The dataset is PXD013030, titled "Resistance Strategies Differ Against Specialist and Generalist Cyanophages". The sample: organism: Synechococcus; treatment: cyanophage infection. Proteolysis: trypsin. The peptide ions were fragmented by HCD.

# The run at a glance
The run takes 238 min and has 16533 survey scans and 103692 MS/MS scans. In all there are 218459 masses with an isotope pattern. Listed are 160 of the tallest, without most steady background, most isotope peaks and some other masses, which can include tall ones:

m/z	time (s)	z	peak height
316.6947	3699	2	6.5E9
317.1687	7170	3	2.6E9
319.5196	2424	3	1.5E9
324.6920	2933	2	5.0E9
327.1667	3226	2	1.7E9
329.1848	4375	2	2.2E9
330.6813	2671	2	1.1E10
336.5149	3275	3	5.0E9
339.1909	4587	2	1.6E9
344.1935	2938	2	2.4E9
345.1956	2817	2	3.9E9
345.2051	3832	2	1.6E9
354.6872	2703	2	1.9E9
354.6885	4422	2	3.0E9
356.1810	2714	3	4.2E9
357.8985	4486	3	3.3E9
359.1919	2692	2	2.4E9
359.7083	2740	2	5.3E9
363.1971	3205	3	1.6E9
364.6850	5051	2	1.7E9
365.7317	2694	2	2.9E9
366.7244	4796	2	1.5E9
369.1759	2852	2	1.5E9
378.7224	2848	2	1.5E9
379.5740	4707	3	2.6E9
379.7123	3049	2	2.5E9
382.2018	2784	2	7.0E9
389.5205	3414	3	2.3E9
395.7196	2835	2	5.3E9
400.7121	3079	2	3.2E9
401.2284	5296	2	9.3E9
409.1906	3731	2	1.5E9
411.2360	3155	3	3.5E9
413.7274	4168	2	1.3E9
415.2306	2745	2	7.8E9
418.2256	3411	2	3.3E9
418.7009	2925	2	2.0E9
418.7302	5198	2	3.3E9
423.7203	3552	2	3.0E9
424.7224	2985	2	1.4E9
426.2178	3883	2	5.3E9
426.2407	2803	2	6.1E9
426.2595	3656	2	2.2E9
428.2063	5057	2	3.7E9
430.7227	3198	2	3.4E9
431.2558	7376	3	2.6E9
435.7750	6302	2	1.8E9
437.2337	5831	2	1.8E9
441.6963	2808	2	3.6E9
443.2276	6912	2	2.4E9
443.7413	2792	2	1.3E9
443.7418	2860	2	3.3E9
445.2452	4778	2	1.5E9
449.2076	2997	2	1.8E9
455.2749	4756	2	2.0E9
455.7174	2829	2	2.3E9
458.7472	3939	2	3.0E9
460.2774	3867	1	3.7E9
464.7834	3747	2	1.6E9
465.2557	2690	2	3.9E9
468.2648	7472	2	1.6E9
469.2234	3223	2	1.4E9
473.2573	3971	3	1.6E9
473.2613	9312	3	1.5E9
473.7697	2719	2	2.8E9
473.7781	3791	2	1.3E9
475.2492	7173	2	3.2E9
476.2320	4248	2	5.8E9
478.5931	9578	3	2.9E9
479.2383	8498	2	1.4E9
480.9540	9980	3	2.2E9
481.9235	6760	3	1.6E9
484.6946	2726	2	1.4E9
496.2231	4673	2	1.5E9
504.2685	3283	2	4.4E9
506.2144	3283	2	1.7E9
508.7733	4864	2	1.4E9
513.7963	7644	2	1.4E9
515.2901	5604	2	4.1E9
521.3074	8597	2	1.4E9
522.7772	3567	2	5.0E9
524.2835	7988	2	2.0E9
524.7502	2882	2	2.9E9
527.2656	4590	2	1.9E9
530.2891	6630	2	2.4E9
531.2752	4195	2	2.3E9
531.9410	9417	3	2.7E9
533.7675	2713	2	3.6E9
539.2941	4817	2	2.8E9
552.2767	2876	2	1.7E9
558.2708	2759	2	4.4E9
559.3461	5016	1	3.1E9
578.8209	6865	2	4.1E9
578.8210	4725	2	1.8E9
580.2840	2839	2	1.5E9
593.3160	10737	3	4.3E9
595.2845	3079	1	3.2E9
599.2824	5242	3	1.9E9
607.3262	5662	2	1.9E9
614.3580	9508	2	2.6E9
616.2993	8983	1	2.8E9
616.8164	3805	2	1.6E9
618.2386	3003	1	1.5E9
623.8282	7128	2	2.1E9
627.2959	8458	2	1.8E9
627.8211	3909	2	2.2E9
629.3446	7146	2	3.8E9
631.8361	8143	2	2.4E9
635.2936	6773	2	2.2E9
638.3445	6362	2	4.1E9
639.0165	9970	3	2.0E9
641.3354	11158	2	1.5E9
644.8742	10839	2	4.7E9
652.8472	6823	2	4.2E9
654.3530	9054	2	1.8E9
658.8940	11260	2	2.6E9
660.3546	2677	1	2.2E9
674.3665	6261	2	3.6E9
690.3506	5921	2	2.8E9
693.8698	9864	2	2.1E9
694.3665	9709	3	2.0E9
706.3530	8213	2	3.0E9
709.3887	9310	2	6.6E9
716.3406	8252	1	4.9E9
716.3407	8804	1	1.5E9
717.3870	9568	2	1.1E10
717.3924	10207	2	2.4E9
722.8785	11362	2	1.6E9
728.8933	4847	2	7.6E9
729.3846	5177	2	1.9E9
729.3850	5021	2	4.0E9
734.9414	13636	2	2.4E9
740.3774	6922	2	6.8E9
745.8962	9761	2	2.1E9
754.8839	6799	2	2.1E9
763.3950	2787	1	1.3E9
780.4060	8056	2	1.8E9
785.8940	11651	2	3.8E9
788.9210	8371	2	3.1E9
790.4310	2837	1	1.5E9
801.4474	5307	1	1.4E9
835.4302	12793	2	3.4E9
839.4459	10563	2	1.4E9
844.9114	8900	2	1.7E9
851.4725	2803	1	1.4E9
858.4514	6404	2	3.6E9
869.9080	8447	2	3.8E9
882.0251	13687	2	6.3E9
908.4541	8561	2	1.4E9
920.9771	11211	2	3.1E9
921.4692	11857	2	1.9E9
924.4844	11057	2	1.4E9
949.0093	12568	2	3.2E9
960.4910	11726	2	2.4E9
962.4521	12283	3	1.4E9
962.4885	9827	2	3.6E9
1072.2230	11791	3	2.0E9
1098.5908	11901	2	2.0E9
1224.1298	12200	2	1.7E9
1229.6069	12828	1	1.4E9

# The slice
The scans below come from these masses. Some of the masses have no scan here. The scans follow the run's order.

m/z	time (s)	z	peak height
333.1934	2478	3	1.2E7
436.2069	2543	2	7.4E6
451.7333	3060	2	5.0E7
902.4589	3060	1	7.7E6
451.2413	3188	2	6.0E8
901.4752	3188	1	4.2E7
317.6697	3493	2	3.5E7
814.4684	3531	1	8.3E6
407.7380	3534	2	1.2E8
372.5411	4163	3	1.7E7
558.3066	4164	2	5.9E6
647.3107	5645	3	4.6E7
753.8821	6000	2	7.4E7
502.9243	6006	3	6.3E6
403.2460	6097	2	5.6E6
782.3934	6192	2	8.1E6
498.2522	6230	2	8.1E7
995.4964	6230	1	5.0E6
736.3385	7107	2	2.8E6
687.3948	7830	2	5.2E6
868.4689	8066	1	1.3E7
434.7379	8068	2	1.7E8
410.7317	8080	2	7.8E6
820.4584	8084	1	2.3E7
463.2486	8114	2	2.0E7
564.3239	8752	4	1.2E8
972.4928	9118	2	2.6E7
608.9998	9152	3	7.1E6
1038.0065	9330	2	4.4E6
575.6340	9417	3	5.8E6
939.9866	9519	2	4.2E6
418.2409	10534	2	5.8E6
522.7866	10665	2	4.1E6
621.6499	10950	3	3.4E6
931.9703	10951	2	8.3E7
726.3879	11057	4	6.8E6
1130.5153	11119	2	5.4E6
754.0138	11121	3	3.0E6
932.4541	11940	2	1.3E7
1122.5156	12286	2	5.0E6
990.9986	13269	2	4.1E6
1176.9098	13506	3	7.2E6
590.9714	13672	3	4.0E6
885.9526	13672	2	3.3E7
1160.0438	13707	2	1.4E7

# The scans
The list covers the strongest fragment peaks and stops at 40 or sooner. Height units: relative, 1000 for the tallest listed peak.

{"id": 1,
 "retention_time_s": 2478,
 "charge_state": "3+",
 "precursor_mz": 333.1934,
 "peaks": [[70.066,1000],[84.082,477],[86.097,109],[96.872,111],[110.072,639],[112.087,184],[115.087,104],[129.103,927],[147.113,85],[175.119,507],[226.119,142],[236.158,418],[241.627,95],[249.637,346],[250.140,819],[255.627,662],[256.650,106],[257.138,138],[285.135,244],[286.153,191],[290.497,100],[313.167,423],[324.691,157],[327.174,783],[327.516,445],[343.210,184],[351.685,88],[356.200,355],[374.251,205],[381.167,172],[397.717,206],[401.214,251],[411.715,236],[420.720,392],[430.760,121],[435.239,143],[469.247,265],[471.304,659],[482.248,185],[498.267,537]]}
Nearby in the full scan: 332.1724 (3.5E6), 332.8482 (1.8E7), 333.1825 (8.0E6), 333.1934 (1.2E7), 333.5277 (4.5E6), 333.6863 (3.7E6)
Proposed sequence: HFNKPARK
Probability correct: 0.90
Annotated peaks: y1 at 147.113 | y3 at 374.251 | y4 at 471.304 | y4++ at 236.158 | y7++ at 430.760 | b2 at 285.135 | y1-H2O at 129.103 | b3-H2O at 381.167 | b4-NH3++ at 255.627 | a2 at 257.138 | precursor-NH3+++ at 327.516 | P immonium at 70.066 | K-NH3 immonium at 84.082 | H immonium at 110.072 | R-NH3 immonium at 112.087

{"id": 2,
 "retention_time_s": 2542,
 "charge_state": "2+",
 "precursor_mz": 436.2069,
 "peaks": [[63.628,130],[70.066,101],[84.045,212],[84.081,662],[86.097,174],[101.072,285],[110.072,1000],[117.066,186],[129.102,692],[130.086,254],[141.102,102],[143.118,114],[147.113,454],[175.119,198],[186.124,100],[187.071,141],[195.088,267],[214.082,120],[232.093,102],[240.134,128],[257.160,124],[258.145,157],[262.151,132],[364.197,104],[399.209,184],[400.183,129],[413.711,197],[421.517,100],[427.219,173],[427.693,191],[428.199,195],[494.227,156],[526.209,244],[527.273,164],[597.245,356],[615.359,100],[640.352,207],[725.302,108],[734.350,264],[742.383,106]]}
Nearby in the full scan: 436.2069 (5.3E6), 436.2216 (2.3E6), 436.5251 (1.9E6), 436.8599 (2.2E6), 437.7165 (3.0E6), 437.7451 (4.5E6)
Proposed sequence: HGMEAAQK
Probability correct: 0.99
Annotated peaks: y1 at 147.113 | y7 at 734.350 | b2 at 195.088 | b5 at 526.209 | b6 at 597.245 | b7 at 725.302 | y1-H2O at 129.102 | y1-NH3 at 130.086 | y2-H2O at 257.160 | y2-NH3 at 258.145 | precursor-NH3++ at 427.693 | internal-EAAQ at 400.183 | E-H2O immonium at 84.045 | K-NH3 immonium at 84.081 | Q immonium at 101.072 | H immonium at 110.072 | precursor-NH3++ iso1 at 428.199

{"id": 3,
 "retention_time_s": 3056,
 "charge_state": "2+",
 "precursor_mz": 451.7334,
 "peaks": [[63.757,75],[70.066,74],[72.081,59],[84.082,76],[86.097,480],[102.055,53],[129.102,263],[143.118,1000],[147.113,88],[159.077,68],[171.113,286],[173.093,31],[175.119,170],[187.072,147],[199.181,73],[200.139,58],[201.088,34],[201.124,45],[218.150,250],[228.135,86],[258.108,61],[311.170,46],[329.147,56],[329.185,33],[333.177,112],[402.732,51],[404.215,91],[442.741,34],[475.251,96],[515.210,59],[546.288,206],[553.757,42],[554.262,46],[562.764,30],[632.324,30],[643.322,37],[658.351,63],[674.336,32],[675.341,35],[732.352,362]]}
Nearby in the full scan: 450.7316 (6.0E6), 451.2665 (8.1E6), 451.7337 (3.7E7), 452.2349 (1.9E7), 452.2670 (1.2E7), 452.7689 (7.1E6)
Proposed sequence: GLGEAAAN(+0.98)AK
Probability correct: 0.99
Annotated peaks: y1 at 147.113 | y2 at 218.150 | y3 at 333.177 | y4 at 404.215 | y5 at 475.251 | y6 at 546.288 | y8 at 732.352 | b2 at 171.113 | b3 at 228.135 | y1-H2O at 129.102 | y2-NH3 at 201.124 | a2 at 143.118 | a3 at 200.139 | internal-GE-CO at 159.077 | internal-EA-CO at 173.093 | internal-GE at 187.072 | internal-EA at 201.088 | internal-GEA at 258.108 | internal-GEAA at 329.147 | K-NH3 immonium at 84.082 | L/I immonium at 86.097 | E immonium at 102.055

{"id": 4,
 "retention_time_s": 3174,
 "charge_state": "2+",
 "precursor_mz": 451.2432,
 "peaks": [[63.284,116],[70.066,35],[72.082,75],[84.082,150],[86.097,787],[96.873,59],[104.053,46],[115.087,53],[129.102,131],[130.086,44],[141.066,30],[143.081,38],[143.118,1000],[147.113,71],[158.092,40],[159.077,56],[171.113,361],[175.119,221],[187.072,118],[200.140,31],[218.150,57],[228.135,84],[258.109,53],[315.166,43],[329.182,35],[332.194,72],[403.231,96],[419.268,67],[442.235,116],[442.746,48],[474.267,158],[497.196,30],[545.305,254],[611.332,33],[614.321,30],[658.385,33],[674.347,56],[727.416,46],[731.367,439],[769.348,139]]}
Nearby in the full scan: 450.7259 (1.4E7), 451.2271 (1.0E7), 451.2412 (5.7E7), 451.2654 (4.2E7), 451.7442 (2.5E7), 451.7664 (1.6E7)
Against scan 3, this peptide measures about 0.98 Da lighter. The peaks in common include scan 3's b2, b3, y1 and y2. Shifted by that mass: that scan's y3 to 332.194, y4 to 403.231, y5 to 474.267, y6 to 545.305, y8 to 731.367.
Proposed sequence: GLGEAAANAK
Probability correct: 0.99
Annotated peaks: y1 at 147.113 | y2 at 218.150 | y3 at 332.194 | y4 at 403.231 | y5 at 474.267 | y6 at 545.305 | y7 at 674.347 | y8 at 731.367 | b2 at 171.113 | b3 at 228.135 | y1-H2O at 129.102 | y1-NH3 at 130.086 | y3-NH3 at 315.166 | a2 at 143.118 | a3 at 200.140 | precursor-H2O++ at 442.235 | internal-AA-CO at 115.087 | internal-AA at 143.081 | internal-GE-CO at 159.077 | internal-GE at 187.072 | internal-GEA at 258.109 | K-NH3 immonium at 84.082 | L/I immonium at 86.097

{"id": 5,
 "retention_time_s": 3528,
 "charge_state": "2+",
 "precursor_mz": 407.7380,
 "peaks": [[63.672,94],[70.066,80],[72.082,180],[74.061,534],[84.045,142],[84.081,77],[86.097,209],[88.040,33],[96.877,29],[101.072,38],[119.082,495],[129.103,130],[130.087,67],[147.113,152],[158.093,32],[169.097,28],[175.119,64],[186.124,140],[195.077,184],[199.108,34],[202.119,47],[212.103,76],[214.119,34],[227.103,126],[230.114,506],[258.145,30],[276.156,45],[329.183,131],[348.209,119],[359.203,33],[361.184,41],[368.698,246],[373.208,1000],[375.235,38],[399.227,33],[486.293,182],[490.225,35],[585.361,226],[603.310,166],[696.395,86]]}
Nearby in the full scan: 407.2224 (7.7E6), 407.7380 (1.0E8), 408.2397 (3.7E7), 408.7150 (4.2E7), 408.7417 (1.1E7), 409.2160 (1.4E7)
Proposed sequence: TQVIPEK
Probability correct: 0.99
Annotated peaks: y1 at 147.113 | y2 at 276.156 | y3 at 373.208 | y4 at 486.293 | y5 at 585.361 | b2 at 230.114 | b3 at 329.183 | y1-H2O at 129.103 | y1-NH3 at 130.087 | y2-H2O at 258.145 | y6-NH3 at 696.395 | y6-H2O++ at 348.209 | b2-H2O at 212.103 | a1 at 74.061 | a2 at 202.119 | precursor-NH3++ at 399.227 | internal-PE-CO at 199.108 | internal-PE at 227.103 | P immonium at 70.066 | V immonium at 72.082 | E-H2O immonium at 84.045 | K-NH3 immonium at 84.081 | L/I immonium at 86.097 | Q immonium at 101.072

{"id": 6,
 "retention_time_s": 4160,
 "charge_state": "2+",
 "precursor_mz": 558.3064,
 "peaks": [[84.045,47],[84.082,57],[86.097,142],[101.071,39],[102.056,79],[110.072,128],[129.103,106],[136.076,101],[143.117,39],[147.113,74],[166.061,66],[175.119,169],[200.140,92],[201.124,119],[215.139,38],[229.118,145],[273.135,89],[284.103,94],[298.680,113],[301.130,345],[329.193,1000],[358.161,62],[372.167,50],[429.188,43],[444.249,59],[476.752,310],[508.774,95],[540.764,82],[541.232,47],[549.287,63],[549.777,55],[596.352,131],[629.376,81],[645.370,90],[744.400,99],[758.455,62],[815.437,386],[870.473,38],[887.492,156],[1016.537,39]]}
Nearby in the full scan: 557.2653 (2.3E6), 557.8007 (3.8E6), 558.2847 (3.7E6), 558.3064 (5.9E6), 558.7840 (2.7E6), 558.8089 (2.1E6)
Proposed sequence: VEEINDLKR
Probability correct: 0.99
Annotated peaks: y1 at 175.119 | y5 at 645.370 | y6 at 758.455 | y7 at 887.492 | y7++ at 444.249 | y8 at 1016.537 | y8++ at 508.774 | b2 at 229.118 | b3 at 358.161 | y7-NH3 at 870.473 | a2 at 201.124 | E-H2O immonium at 84.045 | K-NH3 immonium at 84.082 | L/I immonium at 86.097 | E immonium at 102.056

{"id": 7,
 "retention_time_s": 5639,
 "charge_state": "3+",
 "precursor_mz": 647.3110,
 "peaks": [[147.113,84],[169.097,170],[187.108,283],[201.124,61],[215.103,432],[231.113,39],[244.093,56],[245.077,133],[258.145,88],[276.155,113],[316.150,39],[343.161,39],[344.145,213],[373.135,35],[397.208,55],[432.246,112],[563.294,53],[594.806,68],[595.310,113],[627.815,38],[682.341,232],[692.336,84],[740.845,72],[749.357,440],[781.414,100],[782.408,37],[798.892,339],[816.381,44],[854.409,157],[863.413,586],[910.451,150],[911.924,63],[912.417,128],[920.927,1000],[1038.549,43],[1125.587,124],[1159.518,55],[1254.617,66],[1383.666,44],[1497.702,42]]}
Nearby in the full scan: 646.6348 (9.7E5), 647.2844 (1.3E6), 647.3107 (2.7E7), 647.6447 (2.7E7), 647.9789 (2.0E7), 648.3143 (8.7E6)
Proposed sequence: VDEVNEESKEVSYGVEK
Probability correct: 0.99
Annotated peaks: y1 at 147.113 | y2 at 276.155 | y4 at 432.246 | y5 at 595.310 | y6 at 682.341 | y7 at 781.414 | y8 at 910.451 | y9 at 1038.549 | y10 at 1125.587 | y10++ at 563.294 | y11 at 1254.617 | y11++ at 627.815 | y12 at 1383.666 | y12++ at 692.336 | y13 at 1497.702 | y13++ at 749.357 | y14++ at 798.892 | y15++ at 863.413 | y16++ at 920.927 | b2 at 215.103 | b3 at 344.145 | b10 at 1159.518 | y2-H2O at 258.145 | y13-NH3++ at 740.845 | y15-H2O++ at 854.409 | y16-H2O++ at 911.924 | y16-NH3++ at 912.417 | a2 at 187.108 | a3 at 316.150 | internal-NE at 244.093 | internal-DE at 245.077 | internal-EVN at 343.161 | internal-NEE at 373.135

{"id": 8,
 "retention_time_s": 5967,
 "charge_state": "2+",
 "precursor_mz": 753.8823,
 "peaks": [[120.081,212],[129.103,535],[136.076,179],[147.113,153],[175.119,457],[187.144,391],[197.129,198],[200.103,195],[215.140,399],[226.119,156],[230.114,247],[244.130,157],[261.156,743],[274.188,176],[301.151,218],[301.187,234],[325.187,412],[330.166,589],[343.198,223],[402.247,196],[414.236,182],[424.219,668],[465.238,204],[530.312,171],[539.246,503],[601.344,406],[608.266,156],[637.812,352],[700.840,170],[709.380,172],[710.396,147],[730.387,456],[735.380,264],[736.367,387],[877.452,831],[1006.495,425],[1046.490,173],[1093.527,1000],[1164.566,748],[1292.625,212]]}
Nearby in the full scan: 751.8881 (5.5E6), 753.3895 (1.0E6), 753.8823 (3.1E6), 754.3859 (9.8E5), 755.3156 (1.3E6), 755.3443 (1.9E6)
Proposed sequence: ITQASEFEAQQVR
Probability correct: 0.99
Annotated peaks: y1 at 175.119 | y2 at 274.188 | y3 at 402.247 | y5 at 601.344 | y6 at 730.387 | y7 at 877.452 | y8 at 1006.495 | y9 at 1093.527 | y10 at 1164.566 | y11 at 1292.625 | b2 at 215.140 | b3 at 343.198 | b4 at 414.236 | y11-H2O++ at 637.812 | b2-H2O at 197.129 | b3-H2O at 325.187 | a2 at 187.144 | internal-QA at 200.103 | internal-TQ at 230.114 | internal-TQA at 301.151 | F immonium at 120.081

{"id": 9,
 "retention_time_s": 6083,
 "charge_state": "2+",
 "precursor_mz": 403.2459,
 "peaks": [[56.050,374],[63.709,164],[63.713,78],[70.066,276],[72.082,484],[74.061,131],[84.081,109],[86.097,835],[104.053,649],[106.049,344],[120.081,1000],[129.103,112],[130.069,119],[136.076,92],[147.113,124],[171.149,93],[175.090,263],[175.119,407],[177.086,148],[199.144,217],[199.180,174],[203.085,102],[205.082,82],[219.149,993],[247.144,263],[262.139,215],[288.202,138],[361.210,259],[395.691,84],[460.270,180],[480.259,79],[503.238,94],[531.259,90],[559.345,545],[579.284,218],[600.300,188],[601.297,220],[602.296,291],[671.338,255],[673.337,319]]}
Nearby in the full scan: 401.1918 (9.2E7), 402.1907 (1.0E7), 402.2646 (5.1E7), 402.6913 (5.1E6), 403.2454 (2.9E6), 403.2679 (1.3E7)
Proposed sequence: FVVVVDK
Probability correct: 0.99
Annotated peaks: y1 at 147.113 | y2 at 262.139 | y3 at 361.210 | y5 at 559.345 | b2 at 247.144 | y1-H2O at 129.103 | a2 at 219.149 | V immonium at 72.082 | K-NH3 immonium at 84.081 | F immonium at 120.081

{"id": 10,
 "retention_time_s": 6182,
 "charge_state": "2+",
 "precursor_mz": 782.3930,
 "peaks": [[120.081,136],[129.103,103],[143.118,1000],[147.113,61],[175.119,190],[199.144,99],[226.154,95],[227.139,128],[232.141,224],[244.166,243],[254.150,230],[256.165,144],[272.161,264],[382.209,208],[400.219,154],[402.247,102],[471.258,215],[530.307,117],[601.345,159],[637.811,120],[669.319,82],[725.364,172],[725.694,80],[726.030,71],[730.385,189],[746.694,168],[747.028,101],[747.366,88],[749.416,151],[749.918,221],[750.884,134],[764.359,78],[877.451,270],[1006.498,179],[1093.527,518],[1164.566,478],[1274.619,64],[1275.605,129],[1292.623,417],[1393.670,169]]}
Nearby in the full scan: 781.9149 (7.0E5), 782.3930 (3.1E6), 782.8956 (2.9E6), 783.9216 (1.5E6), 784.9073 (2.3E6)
Relative to scan 8, this peptide measures about 57.02 Da heavier. Shared peaks include scan 8's y3, y5, y6, y7, y8, y9, y10 and y11. Shifted by that mass: scan 8's b2 to 272.161, b3 to 400.219, b4 to 471.258.
Proposed sequence: (+57.02)-ITQASEFEAQQVR
Probability correct: 0.85
Next best: something unlisted 0.15
Annotated peaks: y1 at 175.119 | y3 at 402.247 | y4 at 530.307 | y5 at 601.345 | y6 at 730.385 | y7 at 877.451 | y8 at 1006.498 | y9 at 1093.527 | y10 at 1164.566 | y11 at 1292.623 | y12 at 1393.670 | b2 at 272.161 | b3 at 400.219 | b4 at 471.258 | y11-H2O at 1274.619 | y11-NH3 at 1275.605 | y11-H2O++ at 637.811 | b2-H2O at 254.150 | b3-H2O at 382.209 | b6-H2O at 669.319 | a1 at 143.118 | a2 at 244.166 | F immonium at 120.081

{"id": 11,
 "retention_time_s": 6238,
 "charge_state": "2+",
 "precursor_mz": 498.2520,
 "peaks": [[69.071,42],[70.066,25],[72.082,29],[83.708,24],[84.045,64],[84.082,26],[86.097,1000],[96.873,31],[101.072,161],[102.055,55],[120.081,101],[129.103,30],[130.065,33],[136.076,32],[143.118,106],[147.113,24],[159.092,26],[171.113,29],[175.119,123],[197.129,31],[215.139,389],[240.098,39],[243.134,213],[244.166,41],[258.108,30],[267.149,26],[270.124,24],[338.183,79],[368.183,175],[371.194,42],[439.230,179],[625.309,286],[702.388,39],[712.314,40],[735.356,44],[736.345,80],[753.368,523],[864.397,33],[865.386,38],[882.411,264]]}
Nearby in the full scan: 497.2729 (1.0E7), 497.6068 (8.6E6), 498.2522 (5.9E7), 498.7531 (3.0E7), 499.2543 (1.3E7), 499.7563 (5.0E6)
Proposed sequence: IEQWTYR
Probability correct: 0.99
Annotated peaks: y1 at 175.119 | y2 at 338.183 | y3 at 439.230 | y4 at 625.309 | y5 at 753.368 | y6 at 882.411 | b2 at 243.134 | b3 at 371.194 | y5-H2O at 735.356 | y5-NH3 at 736.345 | y5-H2O++ at 368.183 | y6-H2O at 864.397 | y6-NH3 at 865.386 | a2 at 215.139 | internal-EQ-H2O at 240.098 | internal-EQ at 258.108 | E-H2O immonium at 84.045 | L/I immonium at 86.097 | Q immonium at 101.072 | E immonium at 102.055 | Y immonium at 136.076 | W immonium at 159.092

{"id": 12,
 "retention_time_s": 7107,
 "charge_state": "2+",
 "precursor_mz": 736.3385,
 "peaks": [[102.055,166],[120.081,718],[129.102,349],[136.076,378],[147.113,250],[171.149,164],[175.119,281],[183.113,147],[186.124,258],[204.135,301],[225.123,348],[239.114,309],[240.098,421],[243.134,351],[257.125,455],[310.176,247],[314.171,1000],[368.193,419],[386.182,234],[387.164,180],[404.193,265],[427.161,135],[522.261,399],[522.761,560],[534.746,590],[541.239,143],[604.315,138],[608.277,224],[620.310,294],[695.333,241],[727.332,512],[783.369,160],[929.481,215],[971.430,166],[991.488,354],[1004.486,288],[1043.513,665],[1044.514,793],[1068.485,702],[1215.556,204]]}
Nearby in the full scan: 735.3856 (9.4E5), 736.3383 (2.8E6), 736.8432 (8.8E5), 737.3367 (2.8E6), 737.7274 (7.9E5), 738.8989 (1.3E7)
Proposed sequence: QQFPGMYPTM(+15.99)AGK
Probability correct: 0.90
Annotated peaks: y1 at 147.113 | y2 at 204.135 | y6 at 620.310 | y7 at 783.369 | y9 at 971.430 | y10 at 1068.485 | y10++ at 534.746 | y11 at 1215.556 | y11++ at 608.277 | b2 at 257.125 | b3 at 404.193 | y1-H2O at 129.102 | y2-H2O at 186.124 | y10-CH4SO at 1004.486 | b2-H2O at 239.114 | b2-NH3 at 240.098 | b3-H2O at 386.182 | b3-NH3 at 387.164 | b5-NH3 at 541.239 | precursor-H2O++ at 727.332 | F immonium at 120.081 | Y immonium at 136.076

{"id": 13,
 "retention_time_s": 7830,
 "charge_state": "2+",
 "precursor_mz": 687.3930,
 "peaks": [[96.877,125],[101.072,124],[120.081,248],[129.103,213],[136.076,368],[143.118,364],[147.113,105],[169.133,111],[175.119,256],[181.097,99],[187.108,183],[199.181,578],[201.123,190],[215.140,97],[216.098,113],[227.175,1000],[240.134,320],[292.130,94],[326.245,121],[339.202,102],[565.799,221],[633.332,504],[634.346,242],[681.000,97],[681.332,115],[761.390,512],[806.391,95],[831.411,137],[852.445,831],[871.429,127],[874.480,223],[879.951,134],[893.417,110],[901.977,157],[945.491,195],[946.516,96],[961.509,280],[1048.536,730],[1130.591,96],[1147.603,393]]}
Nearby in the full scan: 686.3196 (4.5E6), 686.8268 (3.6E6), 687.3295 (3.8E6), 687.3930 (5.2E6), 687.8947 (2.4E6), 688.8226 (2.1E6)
Proposed sequence: LLVSSLQGSSNLR
Probability correct: 0.99
Annotated peaks: y1 at 175.119 | y6 at 633.332 | y7 at 761.390 | y8 at 874.480 | y9 at 961.509 | y10 at 1048.536 | y11 at 1147.603 | b2 at 227.175 | b3 at 326.245 | y11-NH3 at 1130.591 | y11-NH3++ at 565.799 | a2 at 199.181 | internal-VS at 187.108 | internal-SL at 201.123 | Q immonium at 101.072

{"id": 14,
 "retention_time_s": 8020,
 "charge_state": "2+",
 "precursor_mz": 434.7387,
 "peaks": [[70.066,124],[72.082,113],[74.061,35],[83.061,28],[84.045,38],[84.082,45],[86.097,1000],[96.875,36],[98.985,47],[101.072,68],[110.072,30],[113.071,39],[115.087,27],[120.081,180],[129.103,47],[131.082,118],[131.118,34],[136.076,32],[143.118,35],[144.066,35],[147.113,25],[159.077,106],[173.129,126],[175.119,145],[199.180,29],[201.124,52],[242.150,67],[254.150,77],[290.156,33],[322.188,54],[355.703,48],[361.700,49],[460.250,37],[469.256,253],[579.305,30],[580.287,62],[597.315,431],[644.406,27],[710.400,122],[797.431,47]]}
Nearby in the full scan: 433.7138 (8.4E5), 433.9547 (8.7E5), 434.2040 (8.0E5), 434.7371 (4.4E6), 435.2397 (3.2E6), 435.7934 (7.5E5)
Proposed sequence: ASIQFFR
Probability correct: 0.99
Annotated peaks: y1 at 175.119 | y2 at 322.188 | y3 at 469.256 | y4 at 597.315 | y5 at 710.400 | y5++ at 355.703 | y6 at 797.431 | b2 at 159.077 | y4-H2O at 579.305 | y4-NH3 at 580.287 | b3-H2O at 254.150 | a2 at 131.082 | internal-SI-CO at 173.129 | internal-SI at 201.124 | internal-IQ at 242.150 | Q-NH3 immonium at 84.045 | L/I immonium at 86.097 | Q immonium at 101.072 | F immonium at 120.081

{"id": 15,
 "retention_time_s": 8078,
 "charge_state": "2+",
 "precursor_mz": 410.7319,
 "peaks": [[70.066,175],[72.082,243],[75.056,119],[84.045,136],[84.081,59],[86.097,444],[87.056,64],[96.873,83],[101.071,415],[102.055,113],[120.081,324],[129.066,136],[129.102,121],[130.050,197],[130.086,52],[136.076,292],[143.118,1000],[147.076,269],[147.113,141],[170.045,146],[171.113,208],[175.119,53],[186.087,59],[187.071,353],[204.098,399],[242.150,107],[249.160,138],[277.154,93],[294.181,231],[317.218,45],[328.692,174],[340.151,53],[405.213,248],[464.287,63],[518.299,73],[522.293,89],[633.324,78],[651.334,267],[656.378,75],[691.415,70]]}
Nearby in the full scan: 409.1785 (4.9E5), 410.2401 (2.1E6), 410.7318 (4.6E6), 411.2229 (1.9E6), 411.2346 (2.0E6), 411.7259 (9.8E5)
Proposed sequence: YLQLVGQ
Probability correct: 0.99
Annotated peaks: y1 at 147.076 | y2 at 204.098 | b2 at 277.154 | b3 at 405.213 | b4 at 518.299 | y1-H2O at 129.066 | y1-NH3 at 130.050 | y2-H2O at 186.087 | y2-NH3 at 187.071 | b6-H2O at 656.378 | a2 at 249.160 | V immonium at 72.082 | Q-NH3 immonium at 84.045 | L/I immonium at 86.097 | Q immonium at 101.071 | Y immonium at 136.076

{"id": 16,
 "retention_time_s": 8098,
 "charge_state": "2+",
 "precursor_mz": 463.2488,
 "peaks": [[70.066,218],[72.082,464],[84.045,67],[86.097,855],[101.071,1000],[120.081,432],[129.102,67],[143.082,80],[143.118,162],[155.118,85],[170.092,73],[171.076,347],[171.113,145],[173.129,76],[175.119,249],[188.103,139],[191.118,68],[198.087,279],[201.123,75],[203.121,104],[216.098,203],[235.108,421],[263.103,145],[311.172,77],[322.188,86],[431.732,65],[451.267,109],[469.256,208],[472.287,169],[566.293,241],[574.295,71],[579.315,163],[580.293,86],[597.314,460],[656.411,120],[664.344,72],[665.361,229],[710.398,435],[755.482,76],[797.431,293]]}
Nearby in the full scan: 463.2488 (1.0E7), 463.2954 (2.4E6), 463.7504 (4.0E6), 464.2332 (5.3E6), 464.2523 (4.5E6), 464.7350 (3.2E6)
Compared with scan 14, this peptide measures about 57.02 Da heavier. Shared peaks include scan 14's y1, y2, y3, y4, y5 and y6. Shifted by that mass: scan 14's b2 to 216.098.
Proposed sequence: (+57.02)-ASIQFFR
Probability correct: 0.85
Next best: something unlisted 0.15
Annotated peaks: y1 at 175.119 | y2 at 322.188 | y3 at 469.256 | y4 at 597.314 | y5 at 710.398 | y6 at 797.431 | b2 at 216.098 | y4-NH3 at 580.293 | b2-H2O at 198.087 | b3-H2O at 311.172 | a1 at 101.071 | a2 at 188.103 | internal-SI-CO at 173.129 | internal-SI at 201.123 | Q-NH3 immonium at 84.045 | L/I immonium at 86.097 | F immonium at 120.081

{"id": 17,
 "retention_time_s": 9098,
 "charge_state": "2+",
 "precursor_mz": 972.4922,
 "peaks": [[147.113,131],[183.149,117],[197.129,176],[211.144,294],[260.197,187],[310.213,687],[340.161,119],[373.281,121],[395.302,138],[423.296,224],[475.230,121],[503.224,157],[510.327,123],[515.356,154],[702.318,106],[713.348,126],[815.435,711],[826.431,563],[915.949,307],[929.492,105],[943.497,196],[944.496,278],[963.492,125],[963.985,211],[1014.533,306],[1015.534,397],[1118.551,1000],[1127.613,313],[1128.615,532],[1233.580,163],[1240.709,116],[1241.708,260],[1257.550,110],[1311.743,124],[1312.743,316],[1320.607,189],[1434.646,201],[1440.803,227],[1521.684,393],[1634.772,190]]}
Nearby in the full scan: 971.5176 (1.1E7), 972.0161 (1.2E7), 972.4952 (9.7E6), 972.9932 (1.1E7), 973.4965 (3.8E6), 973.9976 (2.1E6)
Proposed sequence: IPVLSNSDPSGC(+57.02)SDAALLK
Probability correct: 0.99
Annotated peaks: y1 at 147.113 | y2 at 260.197 | y3 at 373.281 | y5 at 515.356 | y11 at 1118.551 | y12 at 1233.580 | y13 at 1320.607 | y14 at 1434.646 | y15 at 1521.684 | y16 at 1634.772 | y18++ at 915.949 | b2 at 211.144 | b3 at 310.213 | b4 at 423.296 | b5 at 510.327 | b8 at 826.431 | a2 at 183.149 | a4 at 395.302 | precursor-H2O++ at 963.492 | precursor-NH3++ at 963.985 | internal-PV at 197.129
Further peaks fit a co-eluting peptide: GGGPAYQAILAQPSGTLQGR (2+), giving b5 at 340.161 | b6 at 503.224 | b8 at 702.318 | y8 at 815.435 | y9 at 943.497 | y10 at 1014.533 | y11 at 1127.613 | y12 at 1240.709 | y13 at 1311.743

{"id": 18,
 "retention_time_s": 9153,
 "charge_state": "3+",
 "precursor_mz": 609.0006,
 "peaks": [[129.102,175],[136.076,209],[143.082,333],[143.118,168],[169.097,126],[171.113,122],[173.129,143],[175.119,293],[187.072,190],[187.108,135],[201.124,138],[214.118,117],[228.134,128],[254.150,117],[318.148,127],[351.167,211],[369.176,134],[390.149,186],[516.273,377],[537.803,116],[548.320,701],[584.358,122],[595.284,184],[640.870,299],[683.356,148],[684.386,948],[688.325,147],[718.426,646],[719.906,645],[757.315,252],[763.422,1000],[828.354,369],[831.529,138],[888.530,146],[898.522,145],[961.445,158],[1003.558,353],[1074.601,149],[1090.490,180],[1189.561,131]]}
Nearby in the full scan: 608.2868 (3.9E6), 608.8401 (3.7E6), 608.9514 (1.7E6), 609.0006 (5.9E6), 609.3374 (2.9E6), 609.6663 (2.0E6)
Proposed sequence: EGLSASSLERPLPALER
Probability correct: 0.90
Annotated peaks: y1 at 175.119 | y11++ at 640.870 | y12++ at 684.386 | y13++ at 719.906 | y14++ at 763.422 | b2 at 187.072 | b4-H2O at 369.176

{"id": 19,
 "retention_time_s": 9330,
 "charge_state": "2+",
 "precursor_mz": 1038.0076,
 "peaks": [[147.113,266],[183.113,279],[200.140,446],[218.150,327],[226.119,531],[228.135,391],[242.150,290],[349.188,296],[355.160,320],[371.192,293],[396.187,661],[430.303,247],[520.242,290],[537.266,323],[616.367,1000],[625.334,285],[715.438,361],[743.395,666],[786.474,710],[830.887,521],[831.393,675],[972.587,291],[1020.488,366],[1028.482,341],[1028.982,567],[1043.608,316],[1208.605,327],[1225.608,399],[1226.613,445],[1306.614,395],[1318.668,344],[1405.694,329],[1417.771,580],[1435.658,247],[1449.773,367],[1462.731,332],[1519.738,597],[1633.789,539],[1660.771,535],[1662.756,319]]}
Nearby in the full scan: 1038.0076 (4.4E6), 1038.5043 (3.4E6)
Proposed sequence: AGLEANGGSC(+57.02)DASVAVGELVAK
Probability correct: 0.99
Annotated peaks: y1 at 147.113 | y2 at 218.150 | y4 at 430.303 | y6 at 616.367 | y7 at 715.438 | y8 at 786.474 | y11 at 1043.608 | y13 at 1318.668 | y14 at 1405.694 | y15 at 1462.731 | y16 at 1519.738 | y17 at 1633.789 | b3 at 242.150 | b4 at 371.192 | y2-H2O at 200.140 | internal-AVG at 228.135

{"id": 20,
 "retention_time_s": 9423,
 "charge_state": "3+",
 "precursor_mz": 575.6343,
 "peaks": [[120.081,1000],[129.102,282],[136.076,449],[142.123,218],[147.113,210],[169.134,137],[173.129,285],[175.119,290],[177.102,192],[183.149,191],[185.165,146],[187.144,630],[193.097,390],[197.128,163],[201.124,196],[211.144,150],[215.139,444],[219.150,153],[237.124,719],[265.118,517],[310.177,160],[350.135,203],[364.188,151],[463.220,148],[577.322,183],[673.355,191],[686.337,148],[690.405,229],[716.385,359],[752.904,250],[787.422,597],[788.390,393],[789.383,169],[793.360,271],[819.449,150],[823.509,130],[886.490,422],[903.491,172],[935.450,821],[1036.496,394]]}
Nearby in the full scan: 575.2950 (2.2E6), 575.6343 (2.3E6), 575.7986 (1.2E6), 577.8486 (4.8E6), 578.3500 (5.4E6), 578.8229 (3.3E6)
Proposed sequence: (+57.02)-YFRPGDIELSEITK
Probability correct: 0.35
Next best: something unlisted 0.65
Annotated peaks: y1 at 147.113 | y5 at 577.322 | y6 at 690.405 | y7 at 819.449 | y13++ at 752.904 | b6 at 793.360 | y1-H2O at 129.102 | a1 at 193.097 | F immonium at 120.081 | Y immonium at 136.076

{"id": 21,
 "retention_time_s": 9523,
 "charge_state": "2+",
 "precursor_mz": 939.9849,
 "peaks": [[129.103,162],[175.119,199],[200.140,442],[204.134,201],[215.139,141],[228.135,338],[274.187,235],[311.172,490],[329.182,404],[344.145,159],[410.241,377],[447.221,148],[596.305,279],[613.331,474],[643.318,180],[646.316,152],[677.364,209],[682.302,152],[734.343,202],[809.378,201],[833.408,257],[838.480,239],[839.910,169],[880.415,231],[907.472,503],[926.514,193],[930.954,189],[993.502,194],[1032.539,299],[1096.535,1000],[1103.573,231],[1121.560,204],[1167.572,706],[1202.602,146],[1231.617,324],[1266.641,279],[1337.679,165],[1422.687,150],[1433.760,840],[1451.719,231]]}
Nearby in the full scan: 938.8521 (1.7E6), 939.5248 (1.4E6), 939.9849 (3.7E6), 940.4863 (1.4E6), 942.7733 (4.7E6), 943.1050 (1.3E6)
Proposed sequence: (+57.02)-GITVNAVAPGFIATDM(+15.99)TK
Probability correct: 0.35
Next best: something unlisted 0.65
Annotated peaks: y6 at 682.302 | y10 at 1096.535 | y11 at 1167.572 | y12 at 1266.641 | y13 at 1337.679 | y14 at 1451.719 | b2 at 228.135 | b3 at 329.182 | b6 at 613.331 | y1-H2O at 129.103 | y10-CH4SO at 1032.539 | y11-CH4SO at 1103.573 | b3-H2O at 311.172 | b4-H2O at 410.241 | b6-NH3 at 596.305 | a2 at 200.140 | internal-IT at 215.139

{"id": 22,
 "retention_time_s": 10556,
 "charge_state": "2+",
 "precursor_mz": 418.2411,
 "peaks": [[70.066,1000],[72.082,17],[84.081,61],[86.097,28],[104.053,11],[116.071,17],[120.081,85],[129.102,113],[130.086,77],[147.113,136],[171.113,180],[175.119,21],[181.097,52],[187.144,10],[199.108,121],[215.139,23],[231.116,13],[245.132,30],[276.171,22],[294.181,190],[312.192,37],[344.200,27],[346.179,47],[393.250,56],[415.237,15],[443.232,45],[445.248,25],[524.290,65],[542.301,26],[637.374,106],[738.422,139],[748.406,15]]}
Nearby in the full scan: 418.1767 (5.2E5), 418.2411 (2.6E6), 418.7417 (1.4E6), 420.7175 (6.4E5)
Proposed sequence: PTLMVFK
Probability correct: 0.99
Annotated peaks: y1 at 147.113 | y2 at 294.181 | y3 at 393.250 | y4 at 524.290 | y5 at 637.374 | y6 at 738.422 | b2 at 199.108 | b3 at 312.192 | b4 at 443.232 | b5 at 542.301 | y1-H2O at 129.102 | y1-NH3 at 130.086 | y2-H2O at 276.171 | b2-H2O at 181.097 | a2 at 171.113 | a4 at 415.237 | internal-TL-CO at 187.144 | internal-TL at 215.139 | internal-MV at 231.116 | internal-LM at 245.132 | internal-LMV at 344.200 | internal-TLM at 346.179 | internal-TLMV at 445.248 | P immonium at 70.066 | V immonium at 72.082 | K-NH3 immonium at 84.081 | L/I immonium at 86.097 | M immonium at 104.053 | F immonium at 120.081

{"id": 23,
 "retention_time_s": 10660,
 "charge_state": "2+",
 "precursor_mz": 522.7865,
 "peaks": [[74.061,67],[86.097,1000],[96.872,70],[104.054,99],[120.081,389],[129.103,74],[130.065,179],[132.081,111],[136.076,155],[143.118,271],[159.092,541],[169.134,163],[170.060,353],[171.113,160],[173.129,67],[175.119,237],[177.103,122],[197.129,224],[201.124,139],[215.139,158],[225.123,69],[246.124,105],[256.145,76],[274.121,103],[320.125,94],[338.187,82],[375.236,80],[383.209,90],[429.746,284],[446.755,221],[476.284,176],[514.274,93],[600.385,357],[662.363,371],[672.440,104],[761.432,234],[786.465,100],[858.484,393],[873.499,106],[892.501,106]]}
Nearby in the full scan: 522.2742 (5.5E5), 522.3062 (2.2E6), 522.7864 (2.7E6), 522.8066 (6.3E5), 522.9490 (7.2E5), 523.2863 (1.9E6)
Proposed sequence: WPVWTSLR
Probability correct: 0.99
Annotated peaks: y1 at 175.119 | y3 at 375.236 | y4 at 476.284 | y5 at 662.363 | y6 at 761.432 | y7 at 858.484 | y7++ at 429.746 | b3 at 383.209 | a2 at 256.145 | precursor-NH3++ at 514.274 | internal-PV-CO at 169.134 | internal-SL-CO at 173.129 | internal-PV at 197.129 | internal-SL at 201.124 | T immonium at 74.061 | L/I immonium at 86.097 | W immonium at 159.092

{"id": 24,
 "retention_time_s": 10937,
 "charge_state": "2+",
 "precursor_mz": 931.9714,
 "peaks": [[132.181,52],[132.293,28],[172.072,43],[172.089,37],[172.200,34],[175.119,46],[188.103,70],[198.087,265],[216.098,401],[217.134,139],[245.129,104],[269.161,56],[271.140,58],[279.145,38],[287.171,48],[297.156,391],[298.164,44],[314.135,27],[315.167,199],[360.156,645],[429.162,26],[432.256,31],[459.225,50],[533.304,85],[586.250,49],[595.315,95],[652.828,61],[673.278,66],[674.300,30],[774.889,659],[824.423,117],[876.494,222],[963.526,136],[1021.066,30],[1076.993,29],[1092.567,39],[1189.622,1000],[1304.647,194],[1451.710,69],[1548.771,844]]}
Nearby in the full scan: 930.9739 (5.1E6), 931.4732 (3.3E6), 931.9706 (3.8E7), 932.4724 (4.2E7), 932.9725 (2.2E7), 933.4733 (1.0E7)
Proposed sequence: NTVPFDPESPFVTSGLR
Probability correct: 0.99
Annotated peaks: y1 at 175.119 | y4 at 432.256 | y5 at 533.304 | y8 at 876.494 | y9 at 963.526 | y10 at 1092.567 | y11 at 1189.622 | y11++ at 595.315 | y12 at 1304.647 | y12++ at 652.828 | y13 at 1451.710 | y14 at 1548.771 | y14++ at 774.889 | y15++ at 824.423 | b2 at 216.098 | b3 at 315.167 | b2-H2O at 198.087 | b3-H2O at 297.156 | a2 at 188.103 | a3 at 287.171 | internal-PF-CO at 217.134 | internal-PF at 245.129 | internal-PES at 314.135 | internal-PFD at 360.156 | internal-DPES at 429.162 | internal-VPFD at 459.225 | internal-PFDPE at 586.250 | internal-PFDPES at 673.278

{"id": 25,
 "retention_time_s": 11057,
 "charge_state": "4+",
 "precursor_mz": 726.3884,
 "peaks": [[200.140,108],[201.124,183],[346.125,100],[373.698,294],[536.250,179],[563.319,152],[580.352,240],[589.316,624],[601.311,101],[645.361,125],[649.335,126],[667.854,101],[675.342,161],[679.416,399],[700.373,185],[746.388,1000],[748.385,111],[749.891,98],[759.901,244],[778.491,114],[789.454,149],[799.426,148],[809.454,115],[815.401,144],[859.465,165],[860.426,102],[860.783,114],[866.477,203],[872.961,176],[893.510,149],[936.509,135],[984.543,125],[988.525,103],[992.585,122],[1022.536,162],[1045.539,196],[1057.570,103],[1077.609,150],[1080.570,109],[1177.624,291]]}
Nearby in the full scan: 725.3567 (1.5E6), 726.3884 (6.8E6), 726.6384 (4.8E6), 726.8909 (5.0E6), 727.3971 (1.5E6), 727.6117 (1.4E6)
Proposed sequence: LVNKETGEIKEQEVFIGELPLMTER
Probability correct: 0.90
Annotated peaks: y4 at 536.250 | y5 at 649.335 | y6 at 746.388 | y6++ at 373.698 | y7 at 859.465 | y9 at 1045.539 | b9 at 984.543 | b13++ at 749.891 | b14++ at 799.426 | b15++ at 872.961 | b18++ at 1022.536

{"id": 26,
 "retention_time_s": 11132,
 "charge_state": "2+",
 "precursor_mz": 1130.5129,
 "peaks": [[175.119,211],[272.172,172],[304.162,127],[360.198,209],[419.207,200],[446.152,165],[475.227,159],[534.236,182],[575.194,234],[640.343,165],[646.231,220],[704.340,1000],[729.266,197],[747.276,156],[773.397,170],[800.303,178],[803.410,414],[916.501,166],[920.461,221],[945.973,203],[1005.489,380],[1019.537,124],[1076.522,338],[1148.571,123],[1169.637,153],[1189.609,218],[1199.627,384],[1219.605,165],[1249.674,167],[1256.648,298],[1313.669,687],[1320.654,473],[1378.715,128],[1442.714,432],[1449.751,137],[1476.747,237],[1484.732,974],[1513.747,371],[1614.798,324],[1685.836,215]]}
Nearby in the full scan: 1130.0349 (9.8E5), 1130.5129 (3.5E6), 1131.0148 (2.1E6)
Proposed sequence: DSGDAEATAEGGPWLVGLDM(+15.99)PR
Probability correct: 0.99
Annotated peaks: y1 at 175.119 | y2 at 272.172 | y3 at 419.207 | y4 at 534.236 | y6 at 704.340 | y7 at 803.410 | y8 at 916.501 | y10 at 1199.627 | y11 at 1256.648 | y12 at 1313.669 | y13 at 1442.714 | y14 at 1513.747 | y15 at 1614.798 | y16 at 1685.836 | b5 at 446.152 | b6 at 575.194 | b7 at 646.231 | b8 at 747.276 | y6-CH4SO at 640.343 | y12-CH4SO at 1249.674 | y13-CH4SO at 1378.715 | y14-CH4SO at 1449.751 | b8-H2O at 729.266 | b9-H2O at 800.303

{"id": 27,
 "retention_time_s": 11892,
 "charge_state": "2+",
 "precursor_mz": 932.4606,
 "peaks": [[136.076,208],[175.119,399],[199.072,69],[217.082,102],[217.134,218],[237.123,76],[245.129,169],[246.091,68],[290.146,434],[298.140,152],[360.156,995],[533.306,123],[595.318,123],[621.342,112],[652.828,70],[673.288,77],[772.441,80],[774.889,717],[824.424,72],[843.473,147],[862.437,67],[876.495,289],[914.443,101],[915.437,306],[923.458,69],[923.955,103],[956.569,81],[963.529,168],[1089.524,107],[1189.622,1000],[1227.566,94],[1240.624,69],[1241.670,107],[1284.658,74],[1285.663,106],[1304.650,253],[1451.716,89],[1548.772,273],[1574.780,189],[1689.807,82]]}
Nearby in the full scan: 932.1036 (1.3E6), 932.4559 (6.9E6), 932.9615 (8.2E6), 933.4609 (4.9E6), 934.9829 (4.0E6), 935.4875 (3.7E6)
Against scan 24, this peptide measures about 0.98 Da heavier. Recurring here: scan 24's y11, y11++, y12, y12++, y13, y14, y14++ and y15++. Moved by the same mass: that scan's b2 to 217.082.
Proposed sequence: N(+0.98)TVPFDPESPFVTSGLR
Probability correct: 0.98
Annotated peaks: y1 at 175.119 | y5 at 533.306 | y8 at 876.495 | y9 at 963.529 | y11 at 1189.622 | y11++ at 595.318 | y12 at 1304.650 | y12++ at 652.828 | y13 at 1451.716 | y14 at 1548.772 | y14++ at 774.889 | y15++ at 824.424 | b2 at 217.082 | b16 at 1689.807 | b2-H2O at 199.072 | b3-H2O at 298.140 | precursor-H2O++ at 923.458 | precursor-NH3++ at 923.955 | internal-PF-CO at 217.134 | internal-PF at 245.129 | internal-PFD at 360.156 | internal-PFDPES at 673.288

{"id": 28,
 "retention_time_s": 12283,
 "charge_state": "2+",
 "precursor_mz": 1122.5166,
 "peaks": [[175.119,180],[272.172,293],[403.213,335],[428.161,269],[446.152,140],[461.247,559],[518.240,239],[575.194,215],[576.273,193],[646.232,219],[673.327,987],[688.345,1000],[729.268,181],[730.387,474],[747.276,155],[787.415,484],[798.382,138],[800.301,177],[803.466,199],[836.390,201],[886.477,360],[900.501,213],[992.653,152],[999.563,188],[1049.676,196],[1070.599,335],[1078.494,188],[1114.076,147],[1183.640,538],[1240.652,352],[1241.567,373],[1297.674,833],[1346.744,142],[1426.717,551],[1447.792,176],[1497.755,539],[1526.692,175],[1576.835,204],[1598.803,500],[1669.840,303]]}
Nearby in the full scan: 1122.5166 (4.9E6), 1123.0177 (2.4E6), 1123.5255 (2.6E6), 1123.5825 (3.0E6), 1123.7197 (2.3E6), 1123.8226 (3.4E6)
Relative to scan 26, the neutral mass is about 15.99 Da lighter. The peaks in common include that scan's b5, b6, b7, b8, y1 and y2. Shifted by that mass: that scan's y3 to 403.213, y4 to 518.240, y6 to 688.345, y7 to 787.415, y8 to 900.501.
Proposed sequence: DSGDAEATAEGGPWLVGLDMPR
Probability correct: 0.99
Annotated peaks: y1 at 175.119 | y2 at 272.172 | y3 at 403.213 | y4 at 518.240 | y6 at 688.345 | y7 at 787.415 | y8 at 900.501 | y10 at 1183.640 | y11 at 1240.652 | y12 at 1297.674 | y13 at 1426.717 | y14 at 1497.755 | y15 at 1598.803 | y16 at 1669.840 | b5 at 446.152 | b6 at 575.194 | b7 at 646.232 | b8 at 747.276 | b8-H2O at 729.268 | b9-H2O at 800.301

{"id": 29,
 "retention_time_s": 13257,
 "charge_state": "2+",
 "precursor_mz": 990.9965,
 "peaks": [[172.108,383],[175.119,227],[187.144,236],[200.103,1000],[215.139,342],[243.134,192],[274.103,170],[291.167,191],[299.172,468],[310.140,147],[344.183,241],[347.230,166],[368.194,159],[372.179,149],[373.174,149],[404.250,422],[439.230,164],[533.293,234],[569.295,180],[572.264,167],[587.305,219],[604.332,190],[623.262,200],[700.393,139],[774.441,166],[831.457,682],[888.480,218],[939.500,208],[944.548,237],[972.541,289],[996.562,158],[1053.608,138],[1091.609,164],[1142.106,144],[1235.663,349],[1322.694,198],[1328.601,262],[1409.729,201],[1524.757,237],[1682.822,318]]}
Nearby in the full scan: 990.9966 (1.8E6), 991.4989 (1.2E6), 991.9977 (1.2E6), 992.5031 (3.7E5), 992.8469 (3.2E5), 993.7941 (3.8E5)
Proposed sequence: no reliable match

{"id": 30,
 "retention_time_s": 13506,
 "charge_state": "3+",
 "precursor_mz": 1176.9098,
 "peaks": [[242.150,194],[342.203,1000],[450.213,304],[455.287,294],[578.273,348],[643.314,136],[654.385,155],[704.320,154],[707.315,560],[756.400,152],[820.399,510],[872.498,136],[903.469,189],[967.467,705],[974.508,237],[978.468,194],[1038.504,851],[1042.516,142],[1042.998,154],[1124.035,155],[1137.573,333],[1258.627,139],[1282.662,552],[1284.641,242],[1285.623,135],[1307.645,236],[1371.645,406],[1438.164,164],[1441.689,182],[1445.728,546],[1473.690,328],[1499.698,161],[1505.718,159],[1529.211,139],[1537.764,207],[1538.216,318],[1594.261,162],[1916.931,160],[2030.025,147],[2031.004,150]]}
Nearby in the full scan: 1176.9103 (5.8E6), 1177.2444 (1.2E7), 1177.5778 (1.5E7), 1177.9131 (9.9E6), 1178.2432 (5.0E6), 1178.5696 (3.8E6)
Proposed sequence: DLILQADEDLRYPTSGELQSM(+15.99)VAFLEQGAM(+15.99)R
Probability correct: 0.99
Annotated peaks: y4 at 450.213 | y5 at 578.273 | y6 at 707.315 | y7 at 820.399 | y8 at 967.467 | y9 at 1038.504 | y10 at 1137.573 | y12 at 1371.645 | y13 at 1499.698 | y20++ at 1124.035 | y22++ at 1258.627 | y25++ at 1438.164 | y26++ at 1473.690 | y28++ at 1594.261 | b3 at 342.203 | b4 at 455.287 | b6 at 654.385 | b11 at 1282.662 | b12 at 1445.728 | b17 at 1916.931 | b18 at 2030.025 | y6-CH4SO at 643.314 | y7-CH4SO at 756.400 | y8-CH4SO at 903.469 | y9-CH4SO at 974.508 | y12-CH4SO at 1307.645 | y26-CH4SO++ at 1441.689 | y27-NH3++ at 1529.211 | internal-LQ at 242.150

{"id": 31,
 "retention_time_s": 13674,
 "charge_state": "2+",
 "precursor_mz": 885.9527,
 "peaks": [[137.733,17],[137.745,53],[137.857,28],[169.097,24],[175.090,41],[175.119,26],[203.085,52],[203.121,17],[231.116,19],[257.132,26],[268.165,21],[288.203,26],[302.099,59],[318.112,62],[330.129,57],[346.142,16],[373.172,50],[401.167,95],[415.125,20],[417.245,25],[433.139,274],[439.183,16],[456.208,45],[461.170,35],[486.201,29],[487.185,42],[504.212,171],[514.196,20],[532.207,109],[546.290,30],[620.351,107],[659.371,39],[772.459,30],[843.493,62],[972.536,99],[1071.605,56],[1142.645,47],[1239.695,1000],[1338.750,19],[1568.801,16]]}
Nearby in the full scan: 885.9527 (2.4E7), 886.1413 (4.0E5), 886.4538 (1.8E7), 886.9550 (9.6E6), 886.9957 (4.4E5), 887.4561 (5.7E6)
Proposed sequence: MADDVPAVEALLEELR
Probability correct: 0.99
Annotated peaks: y1 at 175.119 | y2 at 288.203 | y3 at 417.245 | y4 at 546.290 | y5 at 659.371 | y6 at 772.459 | y7 at 843.493 | y8 at 972.536 | y9 at 1071.605 | y10 at 1142.645 | y11 at 1239.695 | y11++ at 620.351 | b2 at 203.085 | b3 at 318.112 | b4 at 433.139 | b5 at 532.207 | b4-H2O at 415.125 | b5-H2O at 514.196 | a2 at 175.090 | a5 at 504.212 | internal-PA at 169.097 | internal-VPA at 268.165 | internal-ADD at 302.099 | internal-DDV at 330.129 | internal-ADDV at 401.167

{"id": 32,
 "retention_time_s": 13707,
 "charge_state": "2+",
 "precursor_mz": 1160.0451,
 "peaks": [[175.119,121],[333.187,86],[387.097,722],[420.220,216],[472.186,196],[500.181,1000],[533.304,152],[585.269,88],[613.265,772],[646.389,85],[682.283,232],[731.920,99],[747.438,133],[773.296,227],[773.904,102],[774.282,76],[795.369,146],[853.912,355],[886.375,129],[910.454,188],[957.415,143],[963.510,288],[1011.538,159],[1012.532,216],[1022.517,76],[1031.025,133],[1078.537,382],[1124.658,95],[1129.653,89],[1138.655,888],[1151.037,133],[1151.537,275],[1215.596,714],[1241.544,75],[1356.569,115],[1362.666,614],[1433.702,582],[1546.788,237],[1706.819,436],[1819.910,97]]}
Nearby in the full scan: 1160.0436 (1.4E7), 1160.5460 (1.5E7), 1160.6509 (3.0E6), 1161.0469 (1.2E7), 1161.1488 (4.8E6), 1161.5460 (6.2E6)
Proposed sequence: C(+57.02)DQ(-17.03)LIC(+57.02)LAFHDSETLLSSAR
Probability correct: 0.70
Next best: something unlisted 0.30
Annotated peaks: y1 at 175.119 | y3 at 333.187 | y4 at 420.220 | y5 at 533.304 | y6 at 646.389 | y7 at 747.438 | y9 at 963.510 | y10 at 1078.537 | y11 at 1215.596 | y12 at 1362.666 | y13 at 1433.702 | y14 at 1546.788 | y14++ at 773.904 | y15 at 1706.819 | y15++ at 853.912 | y16 at 1819.910 | y16++ at 910.454 | y18++ at 1022.517 | b3 at 387.097 | b4 at 500.181 | b5 at 613.265 | b6 at 773.296 | b7 at 886.375 | b8 at 957.415 | b10 at 1241.544 | b11 at 1356.569 | a4 at 472.186 | a5 at 585.269 | precursor-H2O++ at 1151.037 | precursor-NH3++ at 1151.537

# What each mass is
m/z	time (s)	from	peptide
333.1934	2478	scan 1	HFNKPARK
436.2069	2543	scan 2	HGMEAAQK
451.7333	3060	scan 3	GLGEAAAN(+0.98)AK
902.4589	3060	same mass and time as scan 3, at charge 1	GLGEAAAN(+0.98)AK
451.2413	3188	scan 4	GLGEAAANAK
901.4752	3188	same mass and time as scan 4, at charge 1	GLGEAAANAK
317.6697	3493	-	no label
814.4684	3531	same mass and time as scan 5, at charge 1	TQVIPEK
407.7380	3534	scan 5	TQVIPEK
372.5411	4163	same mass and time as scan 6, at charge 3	VEEINDLKR
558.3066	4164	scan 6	VEEINDLKR
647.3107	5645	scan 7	VDEVNEESKEVSYGVEK
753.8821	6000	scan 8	ITQASEFEAQQVR
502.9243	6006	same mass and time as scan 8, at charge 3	ITQASEFEAQQVR
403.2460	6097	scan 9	FVVVVDK
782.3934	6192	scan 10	(+57.02)-ITQASEFEAQQVR
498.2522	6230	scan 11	IEQWTYR
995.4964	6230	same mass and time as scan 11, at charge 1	IEQWTYR
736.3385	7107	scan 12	QQFPGMYPTM(+15.99)AGK
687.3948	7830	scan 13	LLVSSLQGSSNLR
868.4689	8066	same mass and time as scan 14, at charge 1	ASIQFFR
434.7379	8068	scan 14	ASIQFFR
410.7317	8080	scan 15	YLQLVGQ
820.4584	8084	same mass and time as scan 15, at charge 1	YLQLVGQ
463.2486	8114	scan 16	(+57.02)-ASIQFFR
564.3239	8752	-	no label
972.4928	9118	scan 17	IPVLSNSDPSGC(+57.02)SDAALLK
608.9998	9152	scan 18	EGLSASSLERPLPALER
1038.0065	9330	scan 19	AGLEANGGSC(+57.02)DASVAVGELVAK
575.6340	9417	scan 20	(+57.02)-YFRPGDIELSEITK (only a guess)
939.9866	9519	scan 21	(+57.02)-GITVNAVAPGFIATDM(+15.99)TK (only a guess)
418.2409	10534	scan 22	PTLMVFK
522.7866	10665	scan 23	WPVWTSLR
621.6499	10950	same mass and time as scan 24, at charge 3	NTVPFDPESPFVTSGLR
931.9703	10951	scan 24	NTVPFDPESPFVTSGLR
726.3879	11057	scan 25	LVNKETGEIKEQEVFIGELPLMTER
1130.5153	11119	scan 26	DSGDAEATAEGGPWLVGLDM(+15.99)PR
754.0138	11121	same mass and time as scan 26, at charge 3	DSGDAEATAEGGPWLVGLDM(+15.99)PR
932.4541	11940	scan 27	N(+0.98)TVPFDPESPFVTSGLR
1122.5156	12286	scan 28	DSGDAEATAEGGPWLVGLDMPR
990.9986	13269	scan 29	no label
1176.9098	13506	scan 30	DLILQADEDLRYPTSGELQSM(+15.99)VAFLEQGAM(+15.99)R
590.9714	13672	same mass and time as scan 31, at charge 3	MADDVPAVEALLEELR
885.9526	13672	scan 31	MADDVPAVEALLEELR
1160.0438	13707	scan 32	C(+57.02)DQ(-17.03)LIC(+57.02)LAFHDSETLLSSAR (uncertain)